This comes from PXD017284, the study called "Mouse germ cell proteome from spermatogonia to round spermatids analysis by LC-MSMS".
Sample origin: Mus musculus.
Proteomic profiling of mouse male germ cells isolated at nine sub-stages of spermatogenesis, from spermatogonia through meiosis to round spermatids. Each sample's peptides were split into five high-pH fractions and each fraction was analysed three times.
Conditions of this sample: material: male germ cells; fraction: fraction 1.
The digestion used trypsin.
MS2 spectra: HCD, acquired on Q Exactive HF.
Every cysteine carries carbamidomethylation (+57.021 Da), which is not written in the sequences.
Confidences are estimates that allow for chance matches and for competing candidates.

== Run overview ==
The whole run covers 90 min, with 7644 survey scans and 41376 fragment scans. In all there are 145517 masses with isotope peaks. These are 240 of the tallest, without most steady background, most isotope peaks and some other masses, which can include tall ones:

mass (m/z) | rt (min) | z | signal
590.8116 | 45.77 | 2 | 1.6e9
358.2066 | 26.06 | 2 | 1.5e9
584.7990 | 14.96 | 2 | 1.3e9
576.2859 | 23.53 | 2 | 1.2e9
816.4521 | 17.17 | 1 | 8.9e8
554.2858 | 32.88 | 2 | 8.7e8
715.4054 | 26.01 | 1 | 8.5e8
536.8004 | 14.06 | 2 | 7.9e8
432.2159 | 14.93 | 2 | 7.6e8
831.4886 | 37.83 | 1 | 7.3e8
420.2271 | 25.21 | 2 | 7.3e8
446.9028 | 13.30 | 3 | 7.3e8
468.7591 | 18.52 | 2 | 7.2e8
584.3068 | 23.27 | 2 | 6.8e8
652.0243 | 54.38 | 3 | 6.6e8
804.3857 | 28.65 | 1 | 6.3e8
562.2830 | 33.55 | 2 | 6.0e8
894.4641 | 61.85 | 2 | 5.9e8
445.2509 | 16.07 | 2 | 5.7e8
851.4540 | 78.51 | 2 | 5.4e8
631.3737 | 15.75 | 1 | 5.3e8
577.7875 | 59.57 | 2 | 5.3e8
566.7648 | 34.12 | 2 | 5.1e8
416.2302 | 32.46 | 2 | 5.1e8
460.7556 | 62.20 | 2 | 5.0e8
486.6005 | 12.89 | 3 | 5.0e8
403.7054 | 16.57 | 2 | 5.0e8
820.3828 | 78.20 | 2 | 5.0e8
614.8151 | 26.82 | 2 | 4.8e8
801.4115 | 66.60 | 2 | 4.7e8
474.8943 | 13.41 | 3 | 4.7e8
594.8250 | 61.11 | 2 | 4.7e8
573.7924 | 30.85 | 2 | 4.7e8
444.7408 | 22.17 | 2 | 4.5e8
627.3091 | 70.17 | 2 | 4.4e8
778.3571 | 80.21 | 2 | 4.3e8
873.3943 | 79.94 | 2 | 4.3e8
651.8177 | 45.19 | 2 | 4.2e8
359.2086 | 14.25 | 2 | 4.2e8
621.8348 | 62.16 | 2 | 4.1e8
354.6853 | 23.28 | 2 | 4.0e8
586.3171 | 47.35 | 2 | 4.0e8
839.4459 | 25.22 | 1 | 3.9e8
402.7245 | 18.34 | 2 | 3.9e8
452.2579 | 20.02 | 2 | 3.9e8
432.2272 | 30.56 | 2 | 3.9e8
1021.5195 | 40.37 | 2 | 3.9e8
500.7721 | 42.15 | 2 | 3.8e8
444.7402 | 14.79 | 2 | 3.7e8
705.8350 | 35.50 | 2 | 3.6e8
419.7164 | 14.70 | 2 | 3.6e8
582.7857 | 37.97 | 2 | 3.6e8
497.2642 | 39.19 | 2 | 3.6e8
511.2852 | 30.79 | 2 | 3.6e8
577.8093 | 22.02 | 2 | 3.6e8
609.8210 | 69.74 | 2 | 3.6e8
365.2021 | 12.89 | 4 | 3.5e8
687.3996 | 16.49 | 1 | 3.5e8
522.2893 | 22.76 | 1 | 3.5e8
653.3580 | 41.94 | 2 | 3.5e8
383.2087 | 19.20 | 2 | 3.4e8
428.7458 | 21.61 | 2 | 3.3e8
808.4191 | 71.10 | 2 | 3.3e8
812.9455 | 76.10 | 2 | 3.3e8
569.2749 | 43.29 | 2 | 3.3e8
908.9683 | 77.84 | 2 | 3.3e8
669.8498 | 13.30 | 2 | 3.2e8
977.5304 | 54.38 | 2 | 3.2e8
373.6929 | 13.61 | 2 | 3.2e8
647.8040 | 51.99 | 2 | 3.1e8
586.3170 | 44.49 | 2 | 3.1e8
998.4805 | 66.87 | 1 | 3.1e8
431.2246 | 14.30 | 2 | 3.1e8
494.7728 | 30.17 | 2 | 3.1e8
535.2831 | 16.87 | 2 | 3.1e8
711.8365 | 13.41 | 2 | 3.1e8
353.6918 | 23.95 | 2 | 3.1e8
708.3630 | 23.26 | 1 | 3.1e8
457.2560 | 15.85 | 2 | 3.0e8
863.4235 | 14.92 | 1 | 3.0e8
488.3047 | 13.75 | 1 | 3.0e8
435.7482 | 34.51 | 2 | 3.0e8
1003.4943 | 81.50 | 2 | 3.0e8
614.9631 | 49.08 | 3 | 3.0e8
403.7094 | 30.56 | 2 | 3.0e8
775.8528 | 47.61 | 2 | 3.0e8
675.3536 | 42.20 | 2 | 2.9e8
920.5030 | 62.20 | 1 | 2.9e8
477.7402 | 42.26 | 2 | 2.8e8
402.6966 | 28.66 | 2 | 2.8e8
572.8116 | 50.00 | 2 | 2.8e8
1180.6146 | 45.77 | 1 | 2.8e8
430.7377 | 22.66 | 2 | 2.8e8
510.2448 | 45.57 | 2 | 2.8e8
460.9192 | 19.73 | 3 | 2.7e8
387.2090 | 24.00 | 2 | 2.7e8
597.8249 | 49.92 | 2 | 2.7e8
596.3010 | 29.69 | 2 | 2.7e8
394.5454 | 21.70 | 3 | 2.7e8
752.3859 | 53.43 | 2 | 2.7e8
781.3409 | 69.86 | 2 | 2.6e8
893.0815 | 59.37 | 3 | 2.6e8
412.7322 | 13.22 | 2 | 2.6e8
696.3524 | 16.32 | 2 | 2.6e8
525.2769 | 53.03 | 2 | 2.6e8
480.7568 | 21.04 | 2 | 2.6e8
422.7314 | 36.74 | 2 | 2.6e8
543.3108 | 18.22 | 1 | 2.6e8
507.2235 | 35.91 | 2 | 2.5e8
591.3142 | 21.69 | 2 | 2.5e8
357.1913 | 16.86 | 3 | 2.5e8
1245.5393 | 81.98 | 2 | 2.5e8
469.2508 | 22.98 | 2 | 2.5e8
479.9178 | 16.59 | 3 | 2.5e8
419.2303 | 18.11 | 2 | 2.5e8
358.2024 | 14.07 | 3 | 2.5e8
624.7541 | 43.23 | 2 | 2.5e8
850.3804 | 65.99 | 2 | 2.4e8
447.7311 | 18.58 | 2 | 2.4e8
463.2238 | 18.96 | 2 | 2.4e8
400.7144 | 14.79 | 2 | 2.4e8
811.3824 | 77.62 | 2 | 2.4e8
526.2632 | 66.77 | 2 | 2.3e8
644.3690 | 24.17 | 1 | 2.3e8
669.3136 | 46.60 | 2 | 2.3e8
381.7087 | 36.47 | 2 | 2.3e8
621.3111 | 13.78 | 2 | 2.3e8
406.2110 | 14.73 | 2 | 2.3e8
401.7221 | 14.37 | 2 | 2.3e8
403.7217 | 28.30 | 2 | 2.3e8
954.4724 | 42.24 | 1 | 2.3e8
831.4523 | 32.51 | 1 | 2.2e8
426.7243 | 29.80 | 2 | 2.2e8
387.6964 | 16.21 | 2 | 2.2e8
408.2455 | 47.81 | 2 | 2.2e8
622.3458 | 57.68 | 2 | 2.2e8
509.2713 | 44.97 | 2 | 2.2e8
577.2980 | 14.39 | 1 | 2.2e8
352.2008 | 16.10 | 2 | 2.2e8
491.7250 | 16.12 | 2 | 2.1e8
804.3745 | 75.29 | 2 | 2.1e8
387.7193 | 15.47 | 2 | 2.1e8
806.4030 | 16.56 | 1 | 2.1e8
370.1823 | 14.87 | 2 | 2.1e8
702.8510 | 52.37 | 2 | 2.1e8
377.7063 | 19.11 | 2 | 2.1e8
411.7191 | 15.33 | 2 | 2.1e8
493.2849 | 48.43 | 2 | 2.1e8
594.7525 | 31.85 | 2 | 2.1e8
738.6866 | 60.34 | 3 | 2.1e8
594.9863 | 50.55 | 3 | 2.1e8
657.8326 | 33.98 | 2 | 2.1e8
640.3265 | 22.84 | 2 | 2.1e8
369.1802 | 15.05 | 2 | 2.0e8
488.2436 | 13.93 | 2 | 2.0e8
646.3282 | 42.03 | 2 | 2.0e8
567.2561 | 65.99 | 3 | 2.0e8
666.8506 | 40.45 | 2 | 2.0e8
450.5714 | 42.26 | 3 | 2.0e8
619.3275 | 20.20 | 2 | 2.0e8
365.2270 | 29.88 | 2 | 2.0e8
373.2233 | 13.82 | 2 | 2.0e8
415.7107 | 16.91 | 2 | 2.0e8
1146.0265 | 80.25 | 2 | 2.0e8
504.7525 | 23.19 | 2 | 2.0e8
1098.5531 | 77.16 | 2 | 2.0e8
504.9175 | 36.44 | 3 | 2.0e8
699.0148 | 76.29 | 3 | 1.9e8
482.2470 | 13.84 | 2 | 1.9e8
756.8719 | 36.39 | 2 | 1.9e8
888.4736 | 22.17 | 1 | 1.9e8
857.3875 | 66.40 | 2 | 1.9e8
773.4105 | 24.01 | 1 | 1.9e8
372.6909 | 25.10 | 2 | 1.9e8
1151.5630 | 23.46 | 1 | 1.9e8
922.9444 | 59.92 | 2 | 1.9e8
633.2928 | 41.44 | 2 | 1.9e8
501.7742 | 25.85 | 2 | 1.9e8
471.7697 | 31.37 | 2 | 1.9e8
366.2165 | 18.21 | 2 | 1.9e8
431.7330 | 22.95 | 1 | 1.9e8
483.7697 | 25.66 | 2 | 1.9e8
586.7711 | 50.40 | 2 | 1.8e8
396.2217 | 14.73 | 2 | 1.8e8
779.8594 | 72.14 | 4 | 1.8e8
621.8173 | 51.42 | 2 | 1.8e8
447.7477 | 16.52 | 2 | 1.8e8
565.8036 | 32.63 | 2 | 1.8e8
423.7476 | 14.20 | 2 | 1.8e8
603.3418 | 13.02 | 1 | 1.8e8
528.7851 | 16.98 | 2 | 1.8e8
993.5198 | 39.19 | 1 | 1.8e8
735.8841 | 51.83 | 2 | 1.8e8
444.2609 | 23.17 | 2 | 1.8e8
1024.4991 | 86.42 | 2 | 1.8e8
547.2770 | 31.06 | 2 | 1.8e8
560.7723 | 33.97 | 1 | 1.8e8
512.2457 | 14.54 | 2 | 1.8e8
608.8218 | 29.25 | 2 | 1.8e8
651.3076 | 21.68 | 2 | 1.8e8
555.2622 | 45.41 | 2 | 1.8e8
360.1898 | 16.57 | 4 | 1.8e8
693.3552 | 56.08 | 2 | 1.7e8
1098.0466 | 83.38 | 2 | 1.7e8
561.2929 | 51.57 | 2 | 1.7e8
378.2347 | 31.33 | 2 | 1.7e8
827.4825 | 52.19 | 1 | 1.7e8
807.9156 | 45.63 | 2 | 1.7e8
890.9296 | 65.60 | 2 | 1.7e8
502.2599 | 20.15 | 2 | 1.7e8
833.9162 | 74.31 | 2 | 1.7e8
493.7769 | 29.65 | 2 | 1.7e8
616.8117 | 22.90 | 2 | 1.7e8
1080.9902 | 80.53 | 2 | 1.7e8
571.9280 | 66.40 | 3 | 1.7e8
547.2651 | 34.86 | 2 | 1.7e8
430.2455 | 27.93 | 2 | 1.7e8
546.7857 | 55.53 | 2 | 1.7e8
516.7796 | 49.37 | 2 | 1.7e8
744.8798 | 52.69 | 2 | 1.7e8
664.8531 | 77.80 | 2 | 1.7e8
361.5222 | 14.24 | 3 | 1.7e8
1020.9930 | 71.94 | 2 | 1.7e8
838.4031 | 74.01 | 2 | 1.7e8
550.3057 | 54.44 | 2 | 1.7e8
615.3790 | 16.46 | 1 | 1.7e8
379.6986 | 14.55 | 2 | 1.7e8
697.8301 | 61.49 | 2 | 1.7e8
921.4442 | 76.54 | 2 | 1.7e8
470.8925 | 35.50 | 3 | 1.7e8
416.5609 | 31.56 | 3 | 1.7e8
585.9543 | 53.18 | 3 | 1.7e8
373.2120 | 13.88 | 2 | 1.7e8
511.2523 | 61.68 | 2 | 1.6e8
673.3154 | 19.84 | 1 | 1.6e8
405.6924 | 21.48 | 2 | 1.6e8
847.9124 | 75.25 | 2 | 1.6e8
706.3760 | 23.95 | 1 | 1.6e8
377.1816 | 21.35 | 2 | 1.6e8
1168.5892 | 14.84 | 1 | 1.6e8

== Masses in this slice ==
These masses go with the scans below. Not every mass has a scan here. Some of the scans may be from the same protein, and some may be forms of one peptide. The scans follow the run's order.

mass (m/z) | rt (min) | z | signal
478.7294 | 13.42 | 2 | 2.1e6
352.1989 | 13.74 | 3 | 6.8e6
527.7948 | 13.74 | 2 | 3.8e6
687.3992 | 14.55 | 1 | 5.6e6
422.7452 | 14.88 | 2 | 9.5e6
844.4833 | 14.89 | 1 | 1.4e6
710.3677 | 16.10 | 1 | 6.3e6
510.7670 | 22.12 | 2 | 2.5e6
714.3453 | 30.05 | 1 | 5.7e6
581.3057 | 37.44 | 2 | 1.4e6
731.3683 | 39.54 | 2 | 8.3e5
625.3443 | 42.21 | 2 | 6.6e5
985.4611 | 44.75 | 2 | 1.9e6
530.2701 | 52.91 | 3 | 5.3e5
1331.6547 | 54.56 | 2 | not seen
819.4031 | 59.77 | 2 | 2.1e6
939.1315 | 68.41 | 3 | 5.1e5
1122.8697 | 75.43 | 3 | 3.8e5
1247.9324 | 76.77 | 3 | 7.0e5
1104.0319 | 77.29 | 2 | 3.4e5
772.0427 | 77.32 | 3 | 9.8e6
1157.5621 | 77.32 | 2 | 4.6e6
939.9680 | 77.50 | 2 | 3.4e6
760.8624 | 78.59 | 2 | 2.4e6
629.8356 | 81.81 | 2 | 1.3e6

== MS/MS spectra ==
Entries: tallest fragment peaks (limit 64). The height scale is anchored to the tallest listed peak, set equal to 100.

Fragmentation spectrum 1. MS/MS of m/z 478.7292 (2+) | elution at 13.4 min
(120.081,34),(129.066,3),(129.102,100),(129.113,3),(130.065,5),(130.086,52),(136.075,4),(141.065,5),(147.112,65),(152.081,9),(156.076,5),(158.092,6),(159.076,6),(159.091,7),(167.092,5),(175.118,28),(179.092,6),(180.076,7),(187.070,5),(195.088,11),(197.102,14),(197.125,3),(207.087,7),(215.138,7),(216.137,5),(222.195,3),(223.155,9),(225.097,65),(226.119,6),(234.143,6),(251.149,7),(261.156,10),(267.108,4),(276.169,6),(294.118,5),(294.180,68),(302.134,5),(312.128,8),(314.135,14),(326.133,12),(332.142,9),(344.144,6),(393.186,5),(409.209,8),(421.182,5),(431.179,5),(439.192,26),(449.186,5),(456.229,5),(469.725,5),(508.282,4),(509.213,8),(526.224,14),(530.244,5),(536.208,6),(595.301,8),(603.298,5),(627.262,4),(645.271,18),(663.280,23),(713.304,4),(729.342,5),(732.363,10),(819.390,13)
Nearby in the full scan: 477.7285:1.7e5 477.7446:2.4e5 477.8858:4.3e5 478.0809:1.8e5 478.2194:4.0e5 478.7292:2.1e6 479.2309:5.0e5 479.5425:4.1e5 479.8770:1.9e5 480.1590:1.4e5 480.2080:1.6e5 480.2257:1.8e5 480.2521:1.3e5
Match: HSHSVDFK
Certainty: 0.99
Protein: Transcription factor ETV6 (Etv6, P97360)
Assignments: y1-H2O = 129.102 | y2 = 294.180 | b2 = 225.097 | y1 = 147.112 | y1-NH3 = 130.086 | F immonium = 120.081 | int. HSVD = 439.192 | b6 = 663.280 | b6-H2O = 645.271 | a2 = 197.102 | y7 = 819.390 | y6 = 732.363 | b6++ = 332.142 | y5 = 595.301 | y3 = 409.209 | int. SHS = 312.128 | b2-H2O = 207.087 | y2-H2O = 276.169 | b3-H2O = 344.144 | b5-H2O = 530.244 | int. SVD = 302.134 | b4-H2O = 431.179 | int. SHS-H2O = 294.118 | b4 = 449.186 | p-H2O++ = 469.725

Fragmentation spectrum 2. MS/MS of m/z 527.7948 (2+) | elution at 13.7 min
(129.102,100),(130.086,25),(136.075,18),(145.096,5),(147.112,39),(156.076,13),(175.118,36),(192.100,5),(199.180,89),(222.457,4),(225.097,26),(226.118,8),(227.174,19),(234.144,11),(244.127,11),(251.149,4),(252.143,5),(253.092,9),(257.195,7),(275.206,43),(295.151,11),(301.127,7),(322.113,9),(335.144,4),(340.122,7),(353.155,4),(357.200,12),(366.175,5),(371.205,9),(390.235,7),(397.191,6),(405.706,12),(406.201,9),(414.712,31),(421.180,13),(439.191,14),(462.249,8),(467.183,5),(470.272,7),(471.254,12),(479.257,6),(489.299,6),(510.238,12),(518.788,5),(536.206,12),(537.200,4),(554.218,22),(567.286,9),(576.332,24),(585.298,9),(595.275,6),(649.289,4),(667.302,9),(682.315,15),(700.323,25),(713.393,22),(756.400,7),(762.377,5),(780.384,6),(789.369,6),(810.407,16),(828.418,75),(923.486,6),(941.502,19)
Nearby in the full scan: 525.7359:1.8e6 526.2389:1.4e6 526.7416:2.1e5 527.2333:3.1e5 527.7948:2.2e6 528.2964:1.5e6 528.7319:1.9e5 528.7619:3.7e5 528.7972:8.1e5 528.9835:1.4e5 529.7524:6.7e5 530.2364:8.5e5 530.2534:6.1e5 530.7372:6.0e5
Match: LLKDDVHSK
Certainty: 0.99
Protein: DNA-dependent protein kinase catalytic subunit (Prkdc, P97313)
Assignments: y1-H2O = 129.102 | a2 = 199.180 | y7 = 828.418 | y1 = 147.112 | y7++ = 414.712 | int. HS = 225.097 | y1-NH3 = 130.086 | y6 = 700.323 | b2 = 227.174 | y8 = 941.502 | y7-H2O = 810.407 | y6-H2O = 682.315 | int. DVHS = 439.191 | y8++ = 471.254 | y7-H2O++ = 405.706 | y2 = 234.144 | int. KD = 244.127 | y3 = 371.205 | y5 = 585.298 | y7-NH3++ = 406.201 | y5-H2O = 567.286 | y8-H2O++ = 462.249 | y4 = 470.272 | y8-H2O = 923.486 | p-H2O++ = 518.788 | int. DDVH = 467.183

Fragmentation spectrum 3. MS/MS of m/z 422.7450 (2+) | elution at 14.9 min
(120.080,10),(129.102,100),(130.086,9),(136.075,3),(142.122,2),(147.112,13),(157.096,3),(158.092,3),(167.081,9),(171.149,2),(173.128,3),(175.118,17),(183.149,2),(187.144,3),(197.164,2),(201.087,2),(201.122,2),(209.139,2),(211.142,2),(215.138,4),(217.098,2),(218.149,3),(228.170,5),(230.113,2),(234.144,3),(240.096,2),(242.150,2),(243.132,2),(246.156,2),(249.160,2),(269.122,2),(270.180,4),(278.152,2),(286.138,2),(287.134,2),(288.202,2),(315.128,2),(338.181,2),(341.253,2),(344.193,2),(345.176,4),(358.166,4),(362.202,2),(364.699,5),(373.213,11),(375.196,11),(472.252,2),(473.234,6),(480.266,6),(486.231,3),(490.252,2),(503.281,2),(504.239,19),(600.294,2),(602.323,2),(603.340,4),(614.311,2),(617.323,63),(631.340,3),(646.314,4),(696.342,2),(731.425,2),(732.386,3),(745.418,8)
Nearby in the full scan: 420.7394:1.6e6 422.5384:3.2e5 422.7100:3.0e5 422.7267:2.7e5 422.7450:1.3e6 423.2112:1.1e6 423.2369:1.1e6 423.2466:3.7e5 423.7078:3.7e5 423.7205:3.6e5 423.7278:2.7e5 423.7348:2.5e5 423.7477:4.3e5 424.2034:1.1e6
Match: VKLEAER
Certainty: 0.98
Protein: Serine--tRNA ligase, cytoplasmic (Sars1, P26638)
Assignments: y5 = 617.323 | y4 = 504.239 | y1 = 175.118 | y3 = 375.196 | y6++ = 373.213 | y6 = 745.418 | y6-NH3++ = 364.699 | b2 = 228.170 | y1-NH3 = 158.092 | y4-H2O = 486.231 | b3 = 341.253 | y2-NH3 = 287.134 | y5-NH3 = 600.294 | b2-NH3 = 211.142

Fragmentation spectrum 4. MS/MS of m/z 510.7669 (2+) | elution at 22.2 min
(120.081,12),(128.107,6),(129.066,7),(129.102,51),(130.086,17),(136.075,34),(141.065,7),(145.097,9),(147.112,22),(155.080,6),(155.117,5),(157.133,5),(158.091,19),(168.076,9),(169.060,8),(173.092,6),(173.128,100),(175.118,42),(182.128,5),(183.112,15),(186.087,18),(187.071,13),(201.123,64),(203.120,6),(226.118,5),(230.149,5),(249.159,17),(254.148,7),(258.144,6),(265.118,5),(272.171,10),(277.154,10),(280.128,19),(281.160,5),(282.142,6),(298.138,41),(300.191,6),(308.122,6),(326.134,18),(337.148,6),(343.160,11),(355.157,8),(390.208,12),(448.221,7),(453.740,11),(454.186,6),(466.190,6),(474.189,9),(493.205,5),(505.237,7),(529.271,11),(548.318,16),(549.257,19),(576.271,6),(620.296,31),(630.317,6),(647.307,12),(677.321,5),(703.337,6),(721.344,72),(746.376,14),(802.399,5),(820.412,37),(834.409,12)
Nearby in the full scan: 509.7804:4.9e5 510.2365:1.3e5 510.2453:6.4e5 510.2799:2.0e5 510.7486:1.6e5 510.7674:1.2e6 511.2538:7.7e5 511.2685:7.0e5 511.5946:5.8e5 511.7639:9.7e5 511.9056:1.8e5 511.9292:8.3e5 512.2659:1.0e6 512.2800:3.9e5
Match: SLVTATSGER
Certainty: 0.99
Protein: DNA-dependent protein kinase catalytic subunit (Prkdc, P97313)
Assignments: a2 = 173.128 | y7 = 721.344 | b2 = 201.123 | y1 = 175.118 | y8 = 820.412 | y6 = 620.296 | y5 = 549.257 | y1-NH3 = 158.091 | b2-H2O = 183.112 | int. GE = 187.071 | int. TA-CO = 145.097 | int. GE-H2O = 169.060 | int. TA = 173.092 | y7-H2O = 703.337 | int. TA-H2O = 155.080 | b3 = 300.191 | y8-H2O = 802.399

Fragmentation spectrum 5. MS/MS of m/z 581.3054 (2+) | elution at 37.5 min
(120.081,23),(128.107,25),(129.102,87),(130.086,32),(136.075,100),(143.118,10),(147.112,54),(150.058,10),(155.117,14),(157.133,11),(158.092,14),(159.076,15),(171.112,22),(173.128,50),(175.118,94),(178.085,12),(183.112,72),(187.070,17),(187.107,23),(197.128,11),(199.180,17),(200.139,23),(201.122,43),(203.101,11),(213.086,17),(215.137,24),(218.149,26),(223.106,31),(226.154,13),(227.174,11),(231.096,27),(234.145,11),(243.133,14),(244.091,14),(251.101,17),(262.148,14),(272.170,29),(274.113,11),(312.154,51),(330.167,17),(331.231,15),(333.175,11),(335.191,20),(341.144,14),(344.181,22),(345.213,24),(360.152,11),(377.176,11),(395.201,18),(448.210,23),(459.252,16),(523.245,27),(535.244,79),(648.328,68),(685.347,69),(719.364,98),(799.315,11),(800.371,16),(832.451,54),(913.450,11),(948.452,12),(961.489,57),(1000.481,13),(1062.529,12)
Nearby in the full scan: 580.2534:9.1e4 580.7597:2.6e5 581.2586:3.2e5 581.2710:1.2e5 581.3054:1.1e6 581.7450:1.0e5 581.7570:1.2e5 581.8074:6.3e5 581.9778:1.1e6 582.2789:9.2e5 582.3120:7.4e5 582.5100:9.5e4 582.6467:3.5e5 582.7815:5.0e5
Match: VTELALSASDR
Certainty: 0.99
Protein: DNA-dependent protein kinase catalytic subunit (Prkdc, P97313)
Assignments: y7 = 719.364 | y1 = 175.118 | y5 = 535.244 | b2-H2O = 183.112 | y6 = 648.328 | y9 = 961.489 | y8 = 832.451 | b3-H2O = 312.154 | a2 = 173.128 | b2 = 201.122 | int. TE = 231.096 | int. EL-CO = 215.137 | y4 = 448.210 | int. TEL = 344.181 | b3 = 330.167 | int. TE-H2O = 213.086 | int. SA = 159.076 | y1-NH3 = 158.092 | int. EL = 243.133 | y10 = 1062.529 | int. TE-CO = 203.101 | y3-NH3 = 360.152 | y3 = 377.176
Probably co-isolated: YSLDPENPTK/2 at m/z 582.28, with y1 = 147.112 | b2 = 251.101 | y3 = 345.213 | y4 = 459.252 | y6 = 685.347 | y7 = 800.371

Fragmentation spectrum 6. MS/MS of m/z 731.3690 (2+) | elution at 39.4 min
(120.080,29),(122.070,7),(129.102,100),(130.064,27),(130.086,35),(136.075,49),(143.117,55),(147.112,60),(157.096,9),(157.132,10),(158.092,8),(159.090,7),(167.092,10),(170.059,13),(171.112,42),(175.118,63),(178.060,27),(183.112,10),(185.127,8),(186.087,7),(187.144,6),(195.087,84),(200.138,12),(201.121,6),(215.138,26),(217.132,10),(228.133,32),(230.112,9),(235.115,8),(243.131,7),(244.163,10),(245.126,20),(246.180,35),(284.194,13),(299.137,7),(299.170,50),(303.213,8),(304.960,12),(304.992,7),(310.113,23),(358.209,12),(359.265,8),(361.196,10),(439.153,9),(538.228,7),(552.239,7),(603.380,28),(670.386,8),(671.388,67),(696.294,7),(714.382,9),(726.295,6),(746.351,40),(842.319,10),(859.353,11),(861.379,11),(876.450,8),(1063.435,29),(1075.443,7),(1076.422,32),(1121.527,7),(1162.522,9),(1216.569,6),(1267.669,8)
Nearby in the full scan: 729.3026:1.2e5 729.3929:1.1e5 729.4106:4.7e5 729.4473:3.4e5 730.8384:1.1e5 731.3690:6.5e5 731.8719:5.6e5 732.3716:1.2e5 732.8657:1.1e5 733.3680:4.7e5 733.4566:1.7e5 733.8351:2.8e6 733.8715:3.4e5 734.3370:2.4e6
Match: GHDEKEYPFLVK
Certainty: 0.99
Protein: DNA-dependent protein kinase catalytic subunit (Prkdc, P97313)
Assignments: y1-H2O = 129.102 | b2 = 195.087 | y1 = 147.112 | Y immonium = 136.075 | y2 = 246.180 | y1-NH3 = 130.086 | F immonium = 120.080 | y5 = 603.380 | b3 = 310.113 | int. PFL = 358.209 | b7 = 859.353 | a2 = 167.092 | b7-NH3 = 842.319 | b4 = 439.153 | y10 = 1267.669 | y3 = 359.265 | b6 = 696.294 | b9++ = 552.239 | b10 = 1216.569

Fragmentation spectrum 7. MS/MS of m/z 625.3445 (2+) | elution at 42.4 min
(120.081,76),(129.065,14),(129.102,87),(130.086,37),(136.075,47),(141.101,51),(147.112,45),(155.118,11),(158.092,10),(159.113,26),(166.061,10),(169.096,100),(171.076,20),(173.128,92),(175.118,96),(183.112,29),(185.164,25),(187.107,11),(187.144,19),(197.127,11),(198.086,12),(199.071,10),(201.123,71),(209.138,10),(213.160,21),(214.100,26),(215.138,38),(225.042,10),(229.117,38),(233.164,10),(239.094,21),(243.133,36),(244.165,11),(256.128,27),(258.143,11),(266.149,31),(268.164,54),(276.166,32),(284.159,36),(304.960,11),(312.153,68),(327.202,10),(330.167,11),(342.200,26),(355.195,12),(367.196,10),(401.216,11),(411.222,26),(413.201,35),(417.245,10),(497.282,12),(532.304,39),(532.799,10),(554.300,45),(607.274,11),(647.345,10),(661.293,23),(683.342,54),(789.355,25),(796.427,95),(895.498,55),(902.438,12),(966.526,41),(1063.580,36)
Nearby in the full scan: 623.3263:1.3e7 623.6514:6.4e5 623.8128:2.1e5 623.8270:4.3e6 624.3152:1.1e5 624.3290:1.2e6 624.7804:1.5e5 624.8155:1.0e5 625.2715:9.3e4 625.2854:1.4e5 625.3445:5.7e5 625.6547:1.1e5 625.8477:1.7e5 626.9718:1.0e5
Match: VSPAVIEHLER
Certainty: 0.99
Protein: Glutamyl-tRNA(Gln) amidotransferase subunit C, mitochondrial (Gatc, Q8CBY0)
Assignments: b2-H2O = 169.096 | y1 = 175.118 | y6 = 796.427 | y7 = 895.498 | int. PAV = 268.164 | y5 = 683.342 | y4 = 554.300 | y8 = 966.526 | y9++ = 532.304 | b3 = 284.159 | y9 = 1063.580 | b3-H2O = 266.149 | int. SPA = 256.128 | int. VIE = 342.200 | a2 = 159.113 | b4 = 355.195 | b2 = 187.107 | y1-NH3 = 158.092 | a4 = 327.202 | int. PAVIEH = 647.345 | y3 = 417.245

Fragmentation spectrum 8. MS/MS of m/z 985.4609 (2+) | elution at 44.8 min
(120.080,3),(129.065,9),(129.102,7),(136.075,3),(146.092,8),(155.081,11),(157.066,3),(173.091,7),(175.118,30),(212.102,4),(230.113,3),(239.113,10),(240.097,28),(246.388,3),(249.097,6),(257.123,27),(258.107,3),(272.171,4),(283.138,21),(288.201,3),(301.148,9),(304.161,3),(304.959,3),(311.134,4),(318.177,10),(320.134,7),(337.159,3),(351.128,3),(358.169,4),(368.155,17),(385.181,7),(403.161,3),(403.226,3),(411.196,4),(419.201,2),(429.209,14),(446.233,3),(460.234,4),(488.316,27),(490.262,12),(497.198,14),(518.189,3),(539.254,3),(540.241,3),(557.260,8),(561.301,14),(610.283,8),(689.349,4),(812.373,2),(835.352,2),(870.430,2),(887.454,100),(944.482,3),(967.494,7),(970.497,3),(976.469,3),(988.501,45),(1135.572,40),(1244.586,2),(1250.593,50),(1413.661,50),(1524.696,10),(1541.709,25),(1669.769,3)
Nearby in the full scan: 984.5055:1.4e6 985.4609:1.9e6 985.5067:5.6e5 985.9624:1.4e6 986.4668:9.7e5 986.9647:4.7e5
Match: ATQQQYDFTPTQASVER
Certainty: 0.99
Protein: DNA-dependent protein kinase catalytic subunit (Prkdc, P97313)
Assignments: y8 = 887.454 | y12 = 1413.661 | y11 = 1250.593 | y9 = 988.501 | y10 = 1135.572 | y1 = 175.118 | int. QQ = 257.123 | y13 = 1541.709 | b3-H2O = 283.138 | b4 = 429.209 | y5 = 561.301 | y4 = 490.262 | b2-H2O = 155.081 | y13-NH3 = 1524.696 | b3 = 301.148 | b5 = 557.260 | int. QQQ = 385.181 | b2 = 173.091 | int. TQ-H2O = 212.102 | y6 = 689.349 | b4-H2O = 411.196 | int. TQQ = 358.169 | y2 = 304.161 | y14 = 1669.769 | Y immonium = 136.075 | F immonium = 120.080 | b5-H2O = 539.254 | b5-NH3 = 540.241 | int. TQ = 230.113 | y3 = 403.226 | p-H2O++ = 976.469 | y9-H2O = 970.497 | b7 = 835.352 | y8-NH3 = 870.430

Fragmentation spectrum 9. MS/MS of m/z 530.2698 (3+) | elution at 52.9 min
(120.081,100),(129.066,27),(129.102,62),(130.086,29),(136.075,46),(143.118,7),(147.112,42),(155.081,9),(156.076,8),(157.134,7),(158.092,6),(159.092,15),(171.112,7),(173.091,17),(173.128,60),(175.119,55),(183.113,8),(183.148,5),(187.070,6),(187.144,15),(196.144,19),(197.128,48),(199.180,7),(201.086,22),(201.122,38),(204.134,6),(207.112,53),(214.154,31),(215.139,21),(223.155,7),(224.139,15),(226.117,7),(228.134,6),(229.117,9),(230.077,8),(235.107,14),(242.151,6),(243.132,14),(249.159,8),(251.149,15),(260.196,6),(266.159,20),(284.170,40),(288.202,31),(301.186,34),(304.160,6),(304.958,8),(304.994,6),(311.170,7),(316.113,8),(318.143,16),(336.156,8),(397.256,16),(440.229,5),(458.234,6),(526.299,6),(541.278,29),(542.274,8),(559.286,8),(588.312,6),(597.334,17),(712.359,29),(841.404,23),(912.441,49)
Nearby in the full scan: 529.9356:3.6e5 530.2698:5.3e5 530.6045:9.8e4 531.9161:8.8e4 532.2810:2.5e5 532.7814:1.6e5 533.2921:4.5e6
Match: QISFTVAEDAELHK selected as M+1
Certainty: 0.99
Protein: DNA-dependent protein kinase catalytic subunit (Prkdc, P97313)
Assignments: F immonium = 120.081 | y1-H2O = 129.102 | y8 = 912.441 | y1 = 147.112 | y2 = 284.170 | a3 = 301.186 | a2 = 214.154 | y6 = 712.359 | y1-NH3 = 130.086 | y7 = 841.404 | y2-H2O = 266.159 | y5 = 597.334 | int. SFT-H2O = 318.143 | y3 = 397.256 | b2-H2O = 224.139 | b5-H2O = 559.286 | int. SFT = 336.156 | int. AED = 316.113 | b3-H2O = 311.170 | y4 = 526.299 | b2 = 242.151

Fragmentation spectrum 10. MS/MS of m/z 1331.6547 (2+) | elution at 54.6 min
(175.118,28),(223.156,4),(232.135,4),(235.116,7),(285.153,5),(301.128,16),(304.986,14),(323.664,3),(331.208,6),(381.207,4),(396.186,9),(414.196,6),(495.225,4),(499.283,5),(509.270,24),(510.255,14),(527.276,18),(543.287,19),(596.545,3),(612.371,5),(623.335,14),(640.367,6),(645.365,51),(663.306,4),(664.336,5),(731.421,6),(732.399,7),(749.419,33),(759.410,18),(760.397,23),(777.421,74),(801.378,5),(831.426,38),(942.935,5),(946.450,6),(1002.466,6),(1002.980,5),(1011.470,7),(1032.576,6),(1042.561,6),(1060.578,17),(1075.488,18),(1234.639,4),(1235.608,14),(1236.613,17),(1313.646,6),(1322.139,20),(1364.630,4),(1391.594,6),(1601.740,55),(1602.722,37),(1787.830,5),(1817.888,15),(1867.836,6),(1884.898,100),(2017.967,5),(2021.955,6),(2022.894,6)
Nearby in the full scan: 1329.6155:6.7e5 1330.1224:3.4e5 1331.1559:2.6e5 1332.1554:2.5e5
Match: EIGNLLHPSVPISNDEDADNKVER selected as M+1
Certainty: 0.99
Protein: Serine--tRNA ligase, cytoplasmic (Sars1, P26638)
Assignments: y17 = 1884.898 | b7 = 777.421 | y14 = 1601.740 | y5 = 645.365 | y7 = 831.426 | y1 = 175.118 | b5-H2O = 509.270 | y6 = 760.397 | p-H2O++ = 1322.139 | y9 = 1075.488 | b7-H2O = 759.410 | b5 = 527.276 | b10 = 1060.578 | b23-NH3++ = 1235.608 | b6-NH3 = 623.335 | b5-NH3 = 510.255 | b4-H2O = 396.186 | int. HP = 235.116 | y18++ = 1011.470 | b4 = 414.196 | a10 = 1032.576 | b10-H2O = 1042.561 | y17-NH3 = 1867.836 | y12 = 1391.594 | b6 = 640.367 | y8 = 946.450 | y18 = 2021.955 | y18-H2O++ = 1002.466 | y14++ = 801.378 | y17++ = 942.935 | a6 = 612.371 | y16 = 1787.830 | a5 = 499.283 | int. IGN = 285.153 | y18-NH3++ = 1002.980

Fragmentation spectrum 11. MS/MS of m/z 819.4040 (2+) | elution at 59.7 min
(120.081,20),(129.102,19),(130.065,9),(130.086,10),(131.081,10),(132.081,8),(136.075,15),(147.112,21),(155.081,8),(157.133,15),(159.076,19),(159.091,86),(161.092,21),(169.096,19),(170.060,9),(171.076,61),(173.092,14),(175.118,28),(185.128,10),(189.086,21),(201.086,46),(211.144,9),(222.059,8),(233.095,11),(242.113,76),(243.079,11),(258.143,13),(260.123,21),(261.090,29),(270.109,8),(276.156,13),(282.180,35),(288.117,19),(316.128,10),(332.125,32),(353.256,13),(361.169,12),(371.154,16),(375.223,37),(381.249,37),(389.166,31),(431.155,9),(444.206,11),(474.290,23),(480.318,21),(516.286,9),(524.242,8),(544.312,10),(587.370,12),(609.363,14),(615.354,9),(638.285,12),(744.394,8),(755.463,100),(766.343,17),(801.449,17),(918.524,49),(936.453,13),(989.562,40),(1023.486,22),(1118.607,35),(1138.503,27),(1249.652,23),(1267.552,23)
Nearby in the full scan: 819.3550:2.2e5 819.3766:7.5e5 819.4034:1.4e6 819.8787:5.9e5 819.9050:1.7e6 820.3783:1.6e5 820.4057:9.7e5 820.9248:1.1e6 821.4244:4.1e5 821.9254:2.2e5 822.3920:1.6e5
Match: TSAEMEAYPALVVEK
Certainty: 0.99
Protein: DNA-dependent protein kinase catalytic subunit (Prkdc, P97313)
Assignments: y7 = 755.463 | b3-H2O = 242.113 | b2-H2O = 171.076 | y8 = 918.524 | int. AE = 201.086 | y9 = 989.562 | int. PALV = 381.249 | y3 = 375.223 | y10 = 1118.607 | int. PAL = 282.180 | int. AEM = 332.125 | b4 = 389.166 | int. EM = 261.090 | y11 = 1249.652 | y4 = 474.290 | y1 = 147.112 | a2 = 161.092 | b3 = 260.123 | b2 = 189.086 | int. PALVV = 480.318 | y1-H2O = 129.102 | int. SA = 159.076 | int. PA = 169.096 | int. SAE = 288.117 | b4-H2O = 371.154 | int. AL-CO = 157.133 | Y immonium = 136.075 | int. PALVVE = 609.363 | int. AE-CO = 173.092 | y2 = 276.156 | y2-H2O = 258.143 | a4 = 361.169 | y5 = 587.370 | int. EM-CO = 233.095 | int. EM-H2O = 243.079 | int. AL = 185.128 | y1-NH3 = 130.086 | int. SA-CO = 131.081 | int. SAE-H2O = 270.109

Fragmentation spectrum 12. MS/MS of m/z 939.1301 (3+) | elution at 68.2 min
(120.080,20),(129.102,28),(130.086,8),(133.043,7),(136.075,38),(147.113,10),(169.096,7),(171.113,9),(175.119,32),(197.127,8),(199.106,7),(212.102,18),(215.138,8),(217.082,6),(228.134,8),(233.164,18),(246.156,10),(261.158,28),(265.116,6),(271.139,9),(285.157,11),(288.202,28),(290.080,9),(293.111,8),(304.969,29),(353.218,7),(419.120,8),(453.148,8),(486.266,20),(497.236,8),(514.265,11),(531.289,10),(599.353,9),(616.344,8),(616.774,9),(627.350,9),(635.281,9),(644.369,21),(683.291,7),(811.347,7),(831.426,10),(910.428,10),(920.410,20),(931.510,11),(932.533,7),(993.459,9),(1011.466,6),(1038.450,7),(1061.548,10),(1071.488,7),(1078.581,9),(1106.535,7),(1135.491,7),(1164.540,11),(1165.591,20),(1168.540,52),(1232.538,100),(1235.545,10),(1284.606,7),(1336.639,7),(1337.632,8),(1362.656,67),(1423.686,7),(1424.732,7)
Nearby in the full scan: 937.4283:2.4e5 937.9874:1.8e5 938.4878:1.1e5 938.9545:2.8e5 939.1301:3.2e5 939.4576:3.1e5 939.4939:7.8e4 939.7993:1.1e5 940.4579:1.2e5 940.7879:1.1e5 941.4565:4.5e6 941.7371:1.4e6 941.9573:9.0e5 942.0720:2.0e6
Match: SESEHLQVTIGATVPTGFEQTAAGEVR selected as M+1
Certainty: 0.90
Protein: tRNA (guanine(6)-N(2))-methyltransferase THUMP3 (Thumpd3, P97770)
Assignments: y13 = 1362.656 | y1 = 175.119 | F immonium = 120.080 | y5-NH3 = 514.265 | b11-NH3 = 1164.540 | y8 = 831.426 | b8 = 910.428 | y5 = 531.289 | b9-H2O = 993.459 | b13-NH3 M+1 = 1337.632 | b9-H2O++ = 497.236 | b13-NH3 = 1336.639 | b7 = 811.347 | b10-H2O = 1106.535 | b6 = 683.291 | b9 = 1011.466 | b2 = 217.082

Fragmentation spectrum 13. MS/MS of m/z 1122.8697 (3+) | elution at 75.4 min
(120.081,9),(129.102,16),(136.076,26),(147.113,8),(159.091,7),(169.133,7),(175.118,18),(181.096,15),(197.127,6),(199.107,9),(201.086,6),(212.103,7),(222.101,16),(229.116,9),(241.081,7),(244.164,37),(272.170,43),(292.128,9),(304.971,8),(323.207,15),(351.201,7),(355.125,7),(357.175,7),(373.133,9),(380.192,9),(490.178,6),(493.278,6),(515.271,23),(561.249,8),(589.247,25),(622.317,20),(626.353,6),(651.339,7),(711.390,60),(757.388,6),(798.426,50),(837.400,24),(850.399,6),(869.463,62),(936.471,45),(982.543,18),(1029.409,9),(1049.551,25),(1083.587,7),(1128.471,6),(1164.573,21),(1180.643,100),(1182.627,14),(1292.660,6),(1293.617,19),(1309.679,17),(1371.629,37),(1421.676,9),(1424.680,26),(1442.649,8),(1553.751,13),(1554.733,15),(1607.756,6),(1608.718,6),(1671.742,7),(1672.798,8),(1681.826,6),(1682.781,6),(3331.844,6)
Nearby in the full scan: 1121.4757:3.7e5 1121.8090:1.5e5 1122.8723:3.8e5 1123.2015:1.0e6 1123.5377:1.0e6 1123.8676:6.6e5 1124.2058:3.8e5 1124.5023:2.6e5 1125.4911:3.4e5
Match: LEHLESQVLDEQTYQEDEPTIASPVGWPR
Certainty: 0.99
Protein: Transcription factor ETV6 (Etv6, P97360)
Assignments: y11 = 1180.643 | y8 = 869.463 | y6 = 711.390 | y7 = 798.426 | b8 = 936.471 | y2 = 272.170 | Y immonium = 136.076 | b9 = 1049.551 | b7 = 837.400 | y4 = 515.271 | b10 = 1164.573 | b5 = 622.317 | b11 = 1293.617 | y1 = 175.118 | y9 = 982.543 | y12 = 1309.679 | int. PT-H2O = 181.096 | y14 = 1553.751 | int. YQ = 292.128 | b3 = 380.192 | int. PT = 199.107 | int. LD = 229.116 | b12 = 1421.676 | int. DEQ = 373.133 | int. DEQ-H2O = 355.125 | y10 = 1083.587 | W immonium = 159.091 | int. PV-CO = 169.133 | y12-NH3 = 1292.660 | y15 = 1681.826 | b4 = 493.278 | int. PV = 197.127

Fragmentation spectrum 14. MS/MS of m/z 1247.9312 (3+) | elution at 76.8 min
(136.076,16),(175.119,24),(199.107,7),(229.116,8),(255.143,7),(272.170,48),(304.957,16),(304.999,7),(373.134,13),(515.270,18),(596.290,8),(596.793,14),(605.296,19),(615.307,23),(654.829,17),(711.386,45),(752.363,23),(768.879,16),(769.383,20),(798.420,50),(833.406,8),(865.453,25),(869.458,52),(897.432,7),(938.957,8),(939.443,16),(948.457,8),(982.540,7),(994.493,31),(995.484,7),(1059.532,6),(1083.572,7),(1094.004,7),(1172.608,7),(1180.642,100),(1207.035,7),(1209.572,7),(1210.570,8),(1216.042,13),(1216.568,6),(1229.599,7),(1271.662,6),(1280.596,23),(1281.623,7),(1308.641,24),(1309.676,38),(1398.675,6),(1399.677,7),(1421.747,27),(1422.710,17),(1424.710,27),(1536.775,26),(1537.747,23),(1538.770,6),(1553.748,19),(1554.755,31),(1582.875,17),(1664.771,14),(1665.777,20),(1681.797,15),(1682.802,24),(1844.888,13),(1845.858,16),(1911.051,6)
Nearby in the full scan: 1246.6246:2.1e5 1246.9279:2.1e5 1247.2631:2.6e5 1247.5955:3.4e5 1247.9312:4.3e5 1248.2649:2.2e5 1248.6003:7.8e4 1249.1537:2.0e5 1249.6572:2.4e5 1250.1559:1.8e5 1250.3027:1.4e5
Match: TDRLEHLESQVLDEQTYQ[+0.9840]EDEPTIASPVGWPR selected as M+2
Certainty: 0.60
Other candidates: TDRLEHLESQVLDEQTYQEDEPTIASPVGWPR selected as M+3, 0.25
Protein: Transcription factor ETV6 (Etv6, P97360)
Assignments for the leading candidate: y11 = 1180.642 | y8 = 869.458 | y7 = 798.420 | y2 = 272.170 | y6 = 711.386 | y12 = 1309.676 | b8 = 994.493 | y14 M+1 = 1554.755 | b12 = 1421.747 | y13 = 1424.710 | b13 = 1536.775 | b7 = 865.453 | y1 = 175.119 | b11 = 1308.641 | y15 = 1682.802 | b5 = 615.307 | b6 = 752.363 | b14 = 1665.777 | b13++ M+1 = 769.383 | b10++ = 605.296 | y14 = 1553.748 | y4 = 515.270 | b11++ = 654.829 | b13++ = 768.879 | y16 = 1845.858 | Y immonium = 136.076 | b16-NH3++ = 939.443 | b10-H2O++ M+1 = 596.793 | y15-H2O = 1664.771 | int. DEQ = 373.134 | b20++ = 1216.042 | b16-H2O++ = 938.957 | b10 M+1 = 1210.570 | b14++ = 833.406 | int. LD = 229.116 | b10-H2O++ = 596.290 | b10 = 1209.572 | int. PT = 199.107 | b20-H2O++ = 1207.035 | b15++ = 897.432 | y10 = 1083.572 | b18++ = 1094.004 | y2-NH3 = 255.143 | y9 = 982.540 | y21++ = 1216.568

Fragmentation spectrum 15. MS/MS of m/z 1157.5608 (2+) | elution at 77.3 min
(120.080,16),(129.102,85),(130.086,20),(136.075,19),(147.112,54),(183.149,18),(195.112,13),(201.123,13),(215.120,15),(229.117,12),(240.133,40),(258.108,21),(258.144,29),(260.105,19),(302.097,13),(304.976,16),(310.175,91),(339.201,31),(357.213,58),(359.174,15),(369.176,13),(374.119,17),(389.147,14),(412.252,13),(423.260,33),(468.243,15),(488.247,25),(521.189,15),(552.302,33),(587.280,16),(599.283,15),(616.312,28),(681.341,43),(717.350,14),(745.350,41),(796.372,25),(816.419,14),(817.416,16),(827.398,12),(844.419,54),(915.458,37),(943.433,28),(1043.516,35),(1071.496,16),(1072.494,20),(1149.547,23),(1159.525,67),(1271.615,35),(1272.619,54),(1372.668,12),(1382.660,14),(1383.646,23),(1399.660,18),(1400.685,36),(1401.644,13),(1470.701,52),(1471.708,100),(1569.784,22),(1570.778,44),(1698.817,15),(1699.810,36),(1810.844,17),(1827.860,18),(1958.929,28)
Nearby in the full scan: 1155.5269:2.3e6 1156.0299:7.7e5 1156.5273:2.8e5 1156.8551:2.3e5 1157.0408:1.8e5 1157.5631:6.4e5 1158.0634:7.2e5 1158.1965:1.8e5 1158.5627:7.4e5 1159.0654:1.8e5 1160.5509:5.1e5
Match: KEVMQEVAQLSQFDEELYK
Certainty: 0.99
Protein: Serine--tRNA ligase, cytoplasmic (Sars1, P26638)
Assignments: y2 = 310.175 | y1-H2O = 129.102 | b3 = 357.213 | b7 = 844.419 | y1 = 147.112 | y10 M+1 = 1272.619 | y12 = 1470.701 | y5 = 681.341 | b6 = 745.350 | b2-H2O = 240.133 | b8 = 915.458 | y10 = 1271.615 | b9 = 1043.516 | y4 = 552.302 | y3 = 423.260 | b3-H2O = 339.201 | b2 = 258.144 | y7 = 943.433 | b5 = 616.312 | y6 = 796.372 | b4 = 488.247 | y13 = 1569.784 | int. QE = 258.108 | y1-NH3 = 130.086 | y8 M+1 = 1072.494 | int. MQ = 260.105 | Y immonium = 136.075 | y11 = 1399.660 | int. DEE = 374.119 | y8 = 1071.496 | F immonium = 120.080 | b5-NH3 = 599.283 | int. FDEE = 521.189 | int. VMQ = 359.174 | y14 = 1698.817 | y11-NH3 = 1382.660 | int. MQE = 389.147 | int. LS = 201.123 | int. VAQL = 412.252 | int. EV = 229.117 | b7-NH3 = 827.398

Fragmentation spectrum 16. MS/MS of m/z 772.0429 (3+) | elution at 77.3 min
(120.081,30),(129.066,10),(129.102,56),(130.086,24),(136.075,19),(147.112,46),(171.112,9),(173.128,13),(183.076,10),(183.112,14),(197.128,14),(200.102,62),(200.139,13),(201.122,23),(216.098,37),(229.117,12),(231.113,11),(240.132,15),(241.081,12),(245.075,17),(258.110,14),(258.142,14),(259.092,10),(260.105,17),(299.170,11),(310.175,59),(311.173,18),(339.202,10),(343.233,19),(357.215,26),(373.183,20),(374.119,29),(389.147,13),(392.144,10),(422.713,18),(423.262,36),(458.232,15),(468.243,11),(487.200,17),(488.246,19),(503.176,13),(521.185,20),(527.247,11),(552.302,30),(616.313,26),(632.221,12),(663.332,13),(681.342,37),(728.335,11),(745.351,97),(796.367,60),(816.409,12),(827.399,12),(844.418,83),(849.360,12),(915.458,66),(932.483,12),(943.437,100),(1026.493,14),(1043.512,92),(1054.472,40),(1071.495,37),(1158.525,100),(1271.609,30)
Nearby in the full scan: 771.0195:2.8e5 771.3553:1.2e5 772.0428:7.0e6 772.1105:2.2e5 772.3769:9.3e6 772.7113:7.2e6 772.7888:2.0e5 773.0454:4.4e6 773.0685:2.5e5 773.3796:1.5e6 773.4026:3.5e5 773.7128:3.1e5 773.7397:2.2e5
The same neutral mass as scan 15, at another charge and at about the same time. Shared peaks include that scan's y2, y3, y4, y5, y6, y7, y8 and y10.
Match: KEVMQEVAQLSQFDEELYK
Certainty: 0.99
Protein: Serine--tRNA ligase, cytoplasmic (Sars1, P26638)
Assignments: y7 = 943.437 | y9 = 1158.525 | b6 = 745.351 | b9 = 1043.512 | b7 = 844.418 | b8 = 915.458 | int. AQ = 200.102 | y6 = 796.367 | y2 = 310.175 | y1-H2O = 129.102 | y1 = 147.112 | y8-NH3 = 1054.472 | y8 = 1071.495 | y5 = 681.342 | int. SQ = 216.098 | y3 = 423.262 | F immonium = 120.081 | y10 = 1271.609 | y4 = 552.302 | int. DEE = 374.119 | b5 = 616.313 | b3 = 357.215 | y1-NH3 = 130.086 | int. LS = 201.122 | int. FDEE = 521.185 | b6++ = 373.183 | Y immonium = 136.075 | b7++ = 422.713 | int. DEEL = 487.200 | int. DE = 245.075 | int. MQ = 260.105 | b2-H2O = 240.132 | b8++ = 458.232 | int. LS-H2O = 183.112 | b2 = 258.142 | b9-NH3 = 1026.493 | int. LS-CO = 173.128 | y5-H2O = 663.332 | int. MQE = 389.147 | b7-NH3 = 827.399 | int. EV = 229.117 | int. EE-H2O = 241.081 | int. VM = 231.113 | y8-H2O++ = 527.247 | int. VAQ = 299.170 | int. FDE = 392.144 | int. EE = 259.092 | b3-H2O = 339.202 | int. VA = 171.112

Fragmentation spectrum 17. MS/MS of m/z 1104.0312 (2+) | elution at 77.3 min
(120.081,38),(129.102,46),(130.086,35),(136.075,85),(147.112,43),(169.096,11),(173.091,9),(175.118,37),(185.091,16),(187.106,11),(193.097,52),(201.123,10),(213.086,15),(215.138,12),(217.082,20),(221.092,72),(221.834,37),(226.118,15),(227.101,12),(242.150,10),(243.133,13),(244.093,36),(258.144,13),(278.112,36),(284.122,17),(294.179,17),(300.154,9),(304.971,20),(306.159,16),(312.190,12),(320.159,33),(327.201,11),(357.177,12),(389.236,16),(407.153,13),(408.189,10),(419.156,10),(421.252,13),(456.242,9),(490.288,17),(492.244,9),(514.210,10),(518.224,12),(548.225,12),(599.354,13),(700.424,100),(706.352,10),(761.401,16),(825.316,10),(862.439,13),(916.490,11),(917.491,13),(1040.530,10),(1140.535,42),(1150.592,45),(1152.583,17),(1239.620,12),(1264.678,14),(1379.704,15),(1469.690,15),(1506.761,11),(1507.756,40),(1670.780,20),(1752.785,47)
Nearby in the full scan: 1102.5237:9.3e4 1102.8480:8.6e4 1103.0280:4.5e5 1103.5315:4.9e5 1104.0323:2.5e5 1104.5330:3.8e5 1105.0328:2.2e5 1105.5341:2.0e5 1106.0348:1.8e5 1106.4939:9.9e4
Match: GYVSEYGADISFSEPLTLEK selected as M+2
Certainty: 0.90
Protein: Spermatogenesis- and oogenesis-specific basic helix-loop-helix-containing protein 2 (Sohlh2, Q9D489)
Assignments: y6 = 700.424 | Y immonium = 136.075 | b2 = 221.092 | a2 = 193.097 | y1-H2O = 129.102 | y10 = 1150.592 | y1 = 147.112 | y14 M+1 = 1507.756 | F immonium = 120.081 | int. GAD = 244.093 | y1-NH3 = 130.086 | b3 = 320.159 | int. SE = 217.082 | int. PLT-H2O = 294.179 | y4 = 490.288 | y3 = 389.236 | int. YGAD = 407.153 | y8 M+1 = 917.491 | int. LE = 243.133 | y2-H2O = 258.144 | int. PLT = 312.190 | int. LT = 215.138 | b5-H2O = 518.224 | int. EP = 227.101 | int. GADI = 357.177 | y8 = 916.490 | int. VS = 187.106 | int. VS-H2O = 169.096 | y14 = 1506.761 | int. IS = 201.123 | int. ADI = 300.154

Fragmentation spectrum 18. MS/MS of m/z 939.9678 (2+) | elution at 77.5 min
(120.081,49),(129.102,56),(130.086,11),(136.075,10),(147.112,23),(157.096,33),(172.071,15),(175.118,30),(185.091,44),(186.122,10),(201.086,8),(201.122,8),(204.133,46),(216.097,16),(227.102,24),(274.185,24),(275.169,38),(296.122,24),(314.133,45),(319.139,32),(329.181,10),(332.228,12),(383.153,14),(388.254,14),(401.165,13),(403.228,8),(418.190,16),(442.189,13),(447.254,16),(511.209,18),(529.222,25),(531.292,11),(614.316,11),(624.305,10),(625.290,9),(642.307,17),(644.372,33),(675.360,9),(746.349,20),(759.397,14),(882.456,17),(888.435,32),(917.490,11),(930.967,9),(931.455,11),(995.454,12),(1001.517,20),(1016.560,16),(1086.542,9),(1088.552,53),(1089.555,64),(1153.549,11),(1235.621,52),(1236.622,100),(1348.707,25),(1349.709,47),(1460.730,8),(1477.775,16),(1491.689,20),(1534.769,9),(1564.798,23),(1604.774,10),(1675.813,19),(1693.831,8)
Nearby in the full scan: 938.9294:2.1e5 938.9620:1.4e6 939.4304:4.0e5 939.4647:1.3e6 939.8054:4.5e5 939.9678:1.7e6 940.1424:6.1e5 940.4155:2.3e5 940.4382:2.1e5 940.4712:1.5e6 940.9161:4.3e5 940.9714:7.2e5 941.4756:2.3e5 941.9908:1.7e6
Match: DTKEEVLRDFEELAGK
Certainty: 0.90
Protein: tRNA (guanine(6)-N(2))-methyltransferase THUMP3 (Thumpd3, P97770)
Assignments: y1-H2O = 129.102 | F immonium = 120.081 | y2 = 204.133 | y3 = 275.169 | y1 = 147.112 | b12 = 1491.689 | b12++ = 746.349 | b14 = 1675.813 | y15++ = 882.456 | y4 = 388.254 | y1-NH3 = 130.086 | p-NH3++ = 931.455 | y2-H2O = 186.122 | b13 = 1604.774 | b9 = 1086.542 | y13 = 1534.769 | p-H2O++ = 930.967

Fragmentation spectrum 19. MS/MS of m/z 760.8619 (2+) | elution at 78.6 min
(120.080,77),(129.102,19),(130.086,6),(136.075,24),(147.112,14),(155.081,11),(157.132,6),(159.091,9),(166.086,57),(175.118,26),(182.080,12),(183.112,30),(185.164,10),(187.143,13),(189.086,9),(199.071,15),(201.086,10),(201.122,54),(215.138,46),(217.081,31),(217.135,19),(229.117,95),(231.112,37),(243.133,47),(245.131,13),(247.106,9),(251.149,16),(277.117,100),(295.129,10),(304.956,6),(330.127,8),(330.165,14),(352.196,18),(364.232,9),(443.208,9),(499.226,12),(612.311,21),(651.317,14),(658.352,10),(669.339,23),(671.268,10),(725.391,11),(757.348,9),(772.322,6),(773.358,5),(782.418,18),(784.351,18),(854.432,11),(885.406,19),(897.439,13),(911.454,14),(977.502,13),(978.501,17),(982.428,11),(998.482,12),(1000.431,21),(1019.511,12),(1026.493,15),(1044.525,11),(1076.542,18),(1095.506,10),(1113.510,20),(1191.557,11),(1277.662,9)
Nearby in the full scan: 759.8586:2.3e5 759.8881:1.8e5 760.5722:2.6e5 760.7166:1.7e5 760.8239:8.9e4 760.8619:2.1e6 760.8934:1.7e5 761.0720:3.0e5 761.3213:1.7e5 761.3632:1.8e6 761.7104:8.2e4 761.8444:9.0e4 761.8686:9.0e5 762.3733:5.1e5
Match: LDTN[+0.9840]GPYTHLIEF
Certainty: 0.99
Protein: D-aminoacyl-tRNA deacylase 2 (Dtd2, Q8BHA3)
Assignments: y2-H2O = 277.117 | b2 = 229.117 | F immonium = 120.080 | y1 = 166.086 | a2 = 201.122 | int. IE = 243.133 | int. IE-CO = 215.138 | int. DT = 217.081 | Y immonium = 136.075 | b9 = 1000.431 | int. PYTHL = 612.311 | b10 = 1113.510 | int. THL = 352.196 | y9 = 1076.542 | int. HL = 251.149 | int. DT-H2O = 199.071 | b3 = 330.165 | int. PYTH = 499.226 | y8 = 1019.511 | int. PYTHLI = 725.391 | int. GP = 155.081 | b9-H2O = 982.428 | y10 = 1191.557 | y5 = 658.352 | y2 = 295.129 | b10-H2O = 1095.506 | int. HLI = 364.232 | int. DT-CO = 189.086

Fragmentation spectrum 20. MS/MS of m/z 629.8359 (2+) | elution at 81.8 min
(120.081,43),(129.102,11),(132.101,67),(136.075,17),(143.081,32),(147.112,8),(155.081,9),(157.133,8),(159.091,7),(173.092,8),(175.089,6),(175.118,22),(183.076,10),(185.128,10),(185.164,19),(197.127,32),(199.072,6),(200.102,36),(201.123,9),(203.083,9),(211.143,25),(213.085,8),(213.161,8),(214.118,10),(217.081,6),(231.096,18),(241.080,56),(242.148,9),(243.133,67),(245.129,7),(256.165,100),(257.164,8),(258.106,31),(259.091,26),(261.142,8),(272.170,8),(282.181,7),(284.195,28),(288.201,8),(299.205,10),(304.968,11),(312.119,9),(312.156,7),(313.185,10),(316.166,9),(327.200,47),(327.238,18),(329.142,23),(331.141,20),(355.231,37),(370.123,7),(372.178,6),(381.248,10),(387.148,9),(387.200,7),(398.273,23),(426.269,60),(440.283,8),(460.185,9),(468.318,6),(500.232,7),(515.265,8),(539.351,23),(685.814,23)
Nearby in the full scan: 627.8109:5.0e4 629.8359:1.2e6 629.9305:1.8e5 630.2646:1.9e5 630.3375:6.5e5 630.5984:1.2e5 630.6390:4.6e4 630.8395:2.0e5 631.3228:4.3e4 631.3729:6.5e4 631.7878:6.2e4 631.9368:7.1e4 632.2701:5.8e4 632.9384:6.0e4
Match: AALVALMAQEEL
Certainty: 0.99
Protein: GDP-D-glucose phosphorylase 1 (Gdpgp1, Q3TLS3)
Assignments: b3 = 256.165 | y2-H2O = 243.133 | y1 = 132.101 | b5 = 426.269 | b4 = 355.231 | b2 = 143.081 | int. ALV = 284.195 | a5 = 398.273 | b6 = 539.351 | int. AQE = 329.142 | int. MAQ = 331.141 | a4 = 327.238 | int. MAQE = 460.185 | int. ALM = 316.166 | int. QEE = 387.148 | y2 = 261.142 | y4-H2O = 500.232 | y3-H2O = 372.178

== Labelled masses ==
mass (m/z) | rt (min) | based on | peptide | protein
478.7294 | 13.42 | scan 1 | HSHSVDFK | Etv6
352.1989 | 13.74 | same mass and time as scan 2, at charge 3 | LLKDDVHSK | Prkdc
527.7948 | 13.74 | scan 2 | LLKDDVHSK | Prkdc
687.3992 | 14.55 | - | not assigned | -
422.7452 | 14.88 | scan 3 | VKLEAER | Sars1
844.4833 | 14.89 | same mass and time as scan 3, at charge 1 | VKLEAER | Sars1
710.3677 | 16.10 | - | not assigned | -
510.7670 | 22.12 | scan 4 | SLVTATSGER | Prkdc
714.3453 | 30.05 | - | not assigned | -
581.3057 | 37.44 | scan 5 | VTELALSASDR | Prkdc
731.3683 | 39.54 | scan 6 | GHDEKEYPFLVK | Prkdc
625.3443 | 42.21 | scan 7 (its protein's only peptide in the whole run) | VSPAVIEHLER | Gatc (rests on one peptide)
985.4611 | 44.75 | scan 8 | ATQQQYDFTPTQASVER | Prkdc
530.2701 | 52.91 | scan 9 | QISFTVAEDAELHK selected as M+1 | Prkdc
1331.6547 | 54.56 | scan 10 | EIGNLLHPSVPISNDEDADNKVER selected as M+1 | Sars1
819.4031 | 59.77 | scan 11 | TSAEMEAYPALVVEK | Prkdc
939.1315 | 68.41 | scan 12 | SESEHLQVTIGATVPTGFEQTAAGEVR selected as M+1 | Thumpd3
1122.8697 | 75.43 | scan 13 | LEHLESQVLDEQTYQEDEPTIASPVGWPR | Etv6
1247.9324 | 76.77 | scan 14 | TDRLEHLESQVLDEQTYQ[+0.9840]EDEPTIASPVGWPR selected as M+2 (uncertain) | Etv6
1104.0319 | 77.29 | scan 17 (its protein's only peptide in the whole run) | GYVSEYGADISFSEPLTLEK selected as M+2 | Sohlh2 (rests on one peptide)
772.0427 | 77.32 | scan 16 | KEVMQEVAQLSQFDEELYK | Sars1
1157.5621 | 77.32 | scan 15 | KEVMQEVAQLSQFDEELYK | Sars1
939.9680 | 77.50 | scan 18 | DTKEEVLRDFEELAGK | Thumpd3
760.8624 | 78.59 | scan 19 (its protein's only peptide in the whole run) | LDTN[+0.9840]GPYTHLIEF | Dtd2 (rests on one peptide)
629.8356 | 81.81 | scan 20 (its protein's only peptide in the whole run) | AALVALMAQEEL | Gdpgp1 (rests on one peptide)

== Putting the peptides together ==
- Scans 1, 13 and 14: 3 peptides of Transcription factor ETV6 (Etv6, P97360). These scans cover residues 277-284 and 427-458 of its 485 residues.
- Scans 2, 4, 5, 6, 8, 9 and 11: 7 peptides of DNA-dependent protein kinase catalytic subunit (Prkdc, P97313). These scans cover residues 322-335, 868-877, 912-922, 1881-1889, 2633-2649, 3435-3449 and 3742-3753 of its 4128 residues.
- Scans 3, 10, 15 and 16: 3 peptides of Serine--tRNA ligase, cytoplasmic (Sars1, P26638). These scans cover residues 122-128, 134-157 and 231-249 of its 512 residues.
- Scans 12 and 18: 2 peptides of tRNA (guanine(6)-N(2))-methyltransferase THUMP3 (Thumpd3, P97770). These scans cover residues 33-59 and 110-125 of its 505 residues.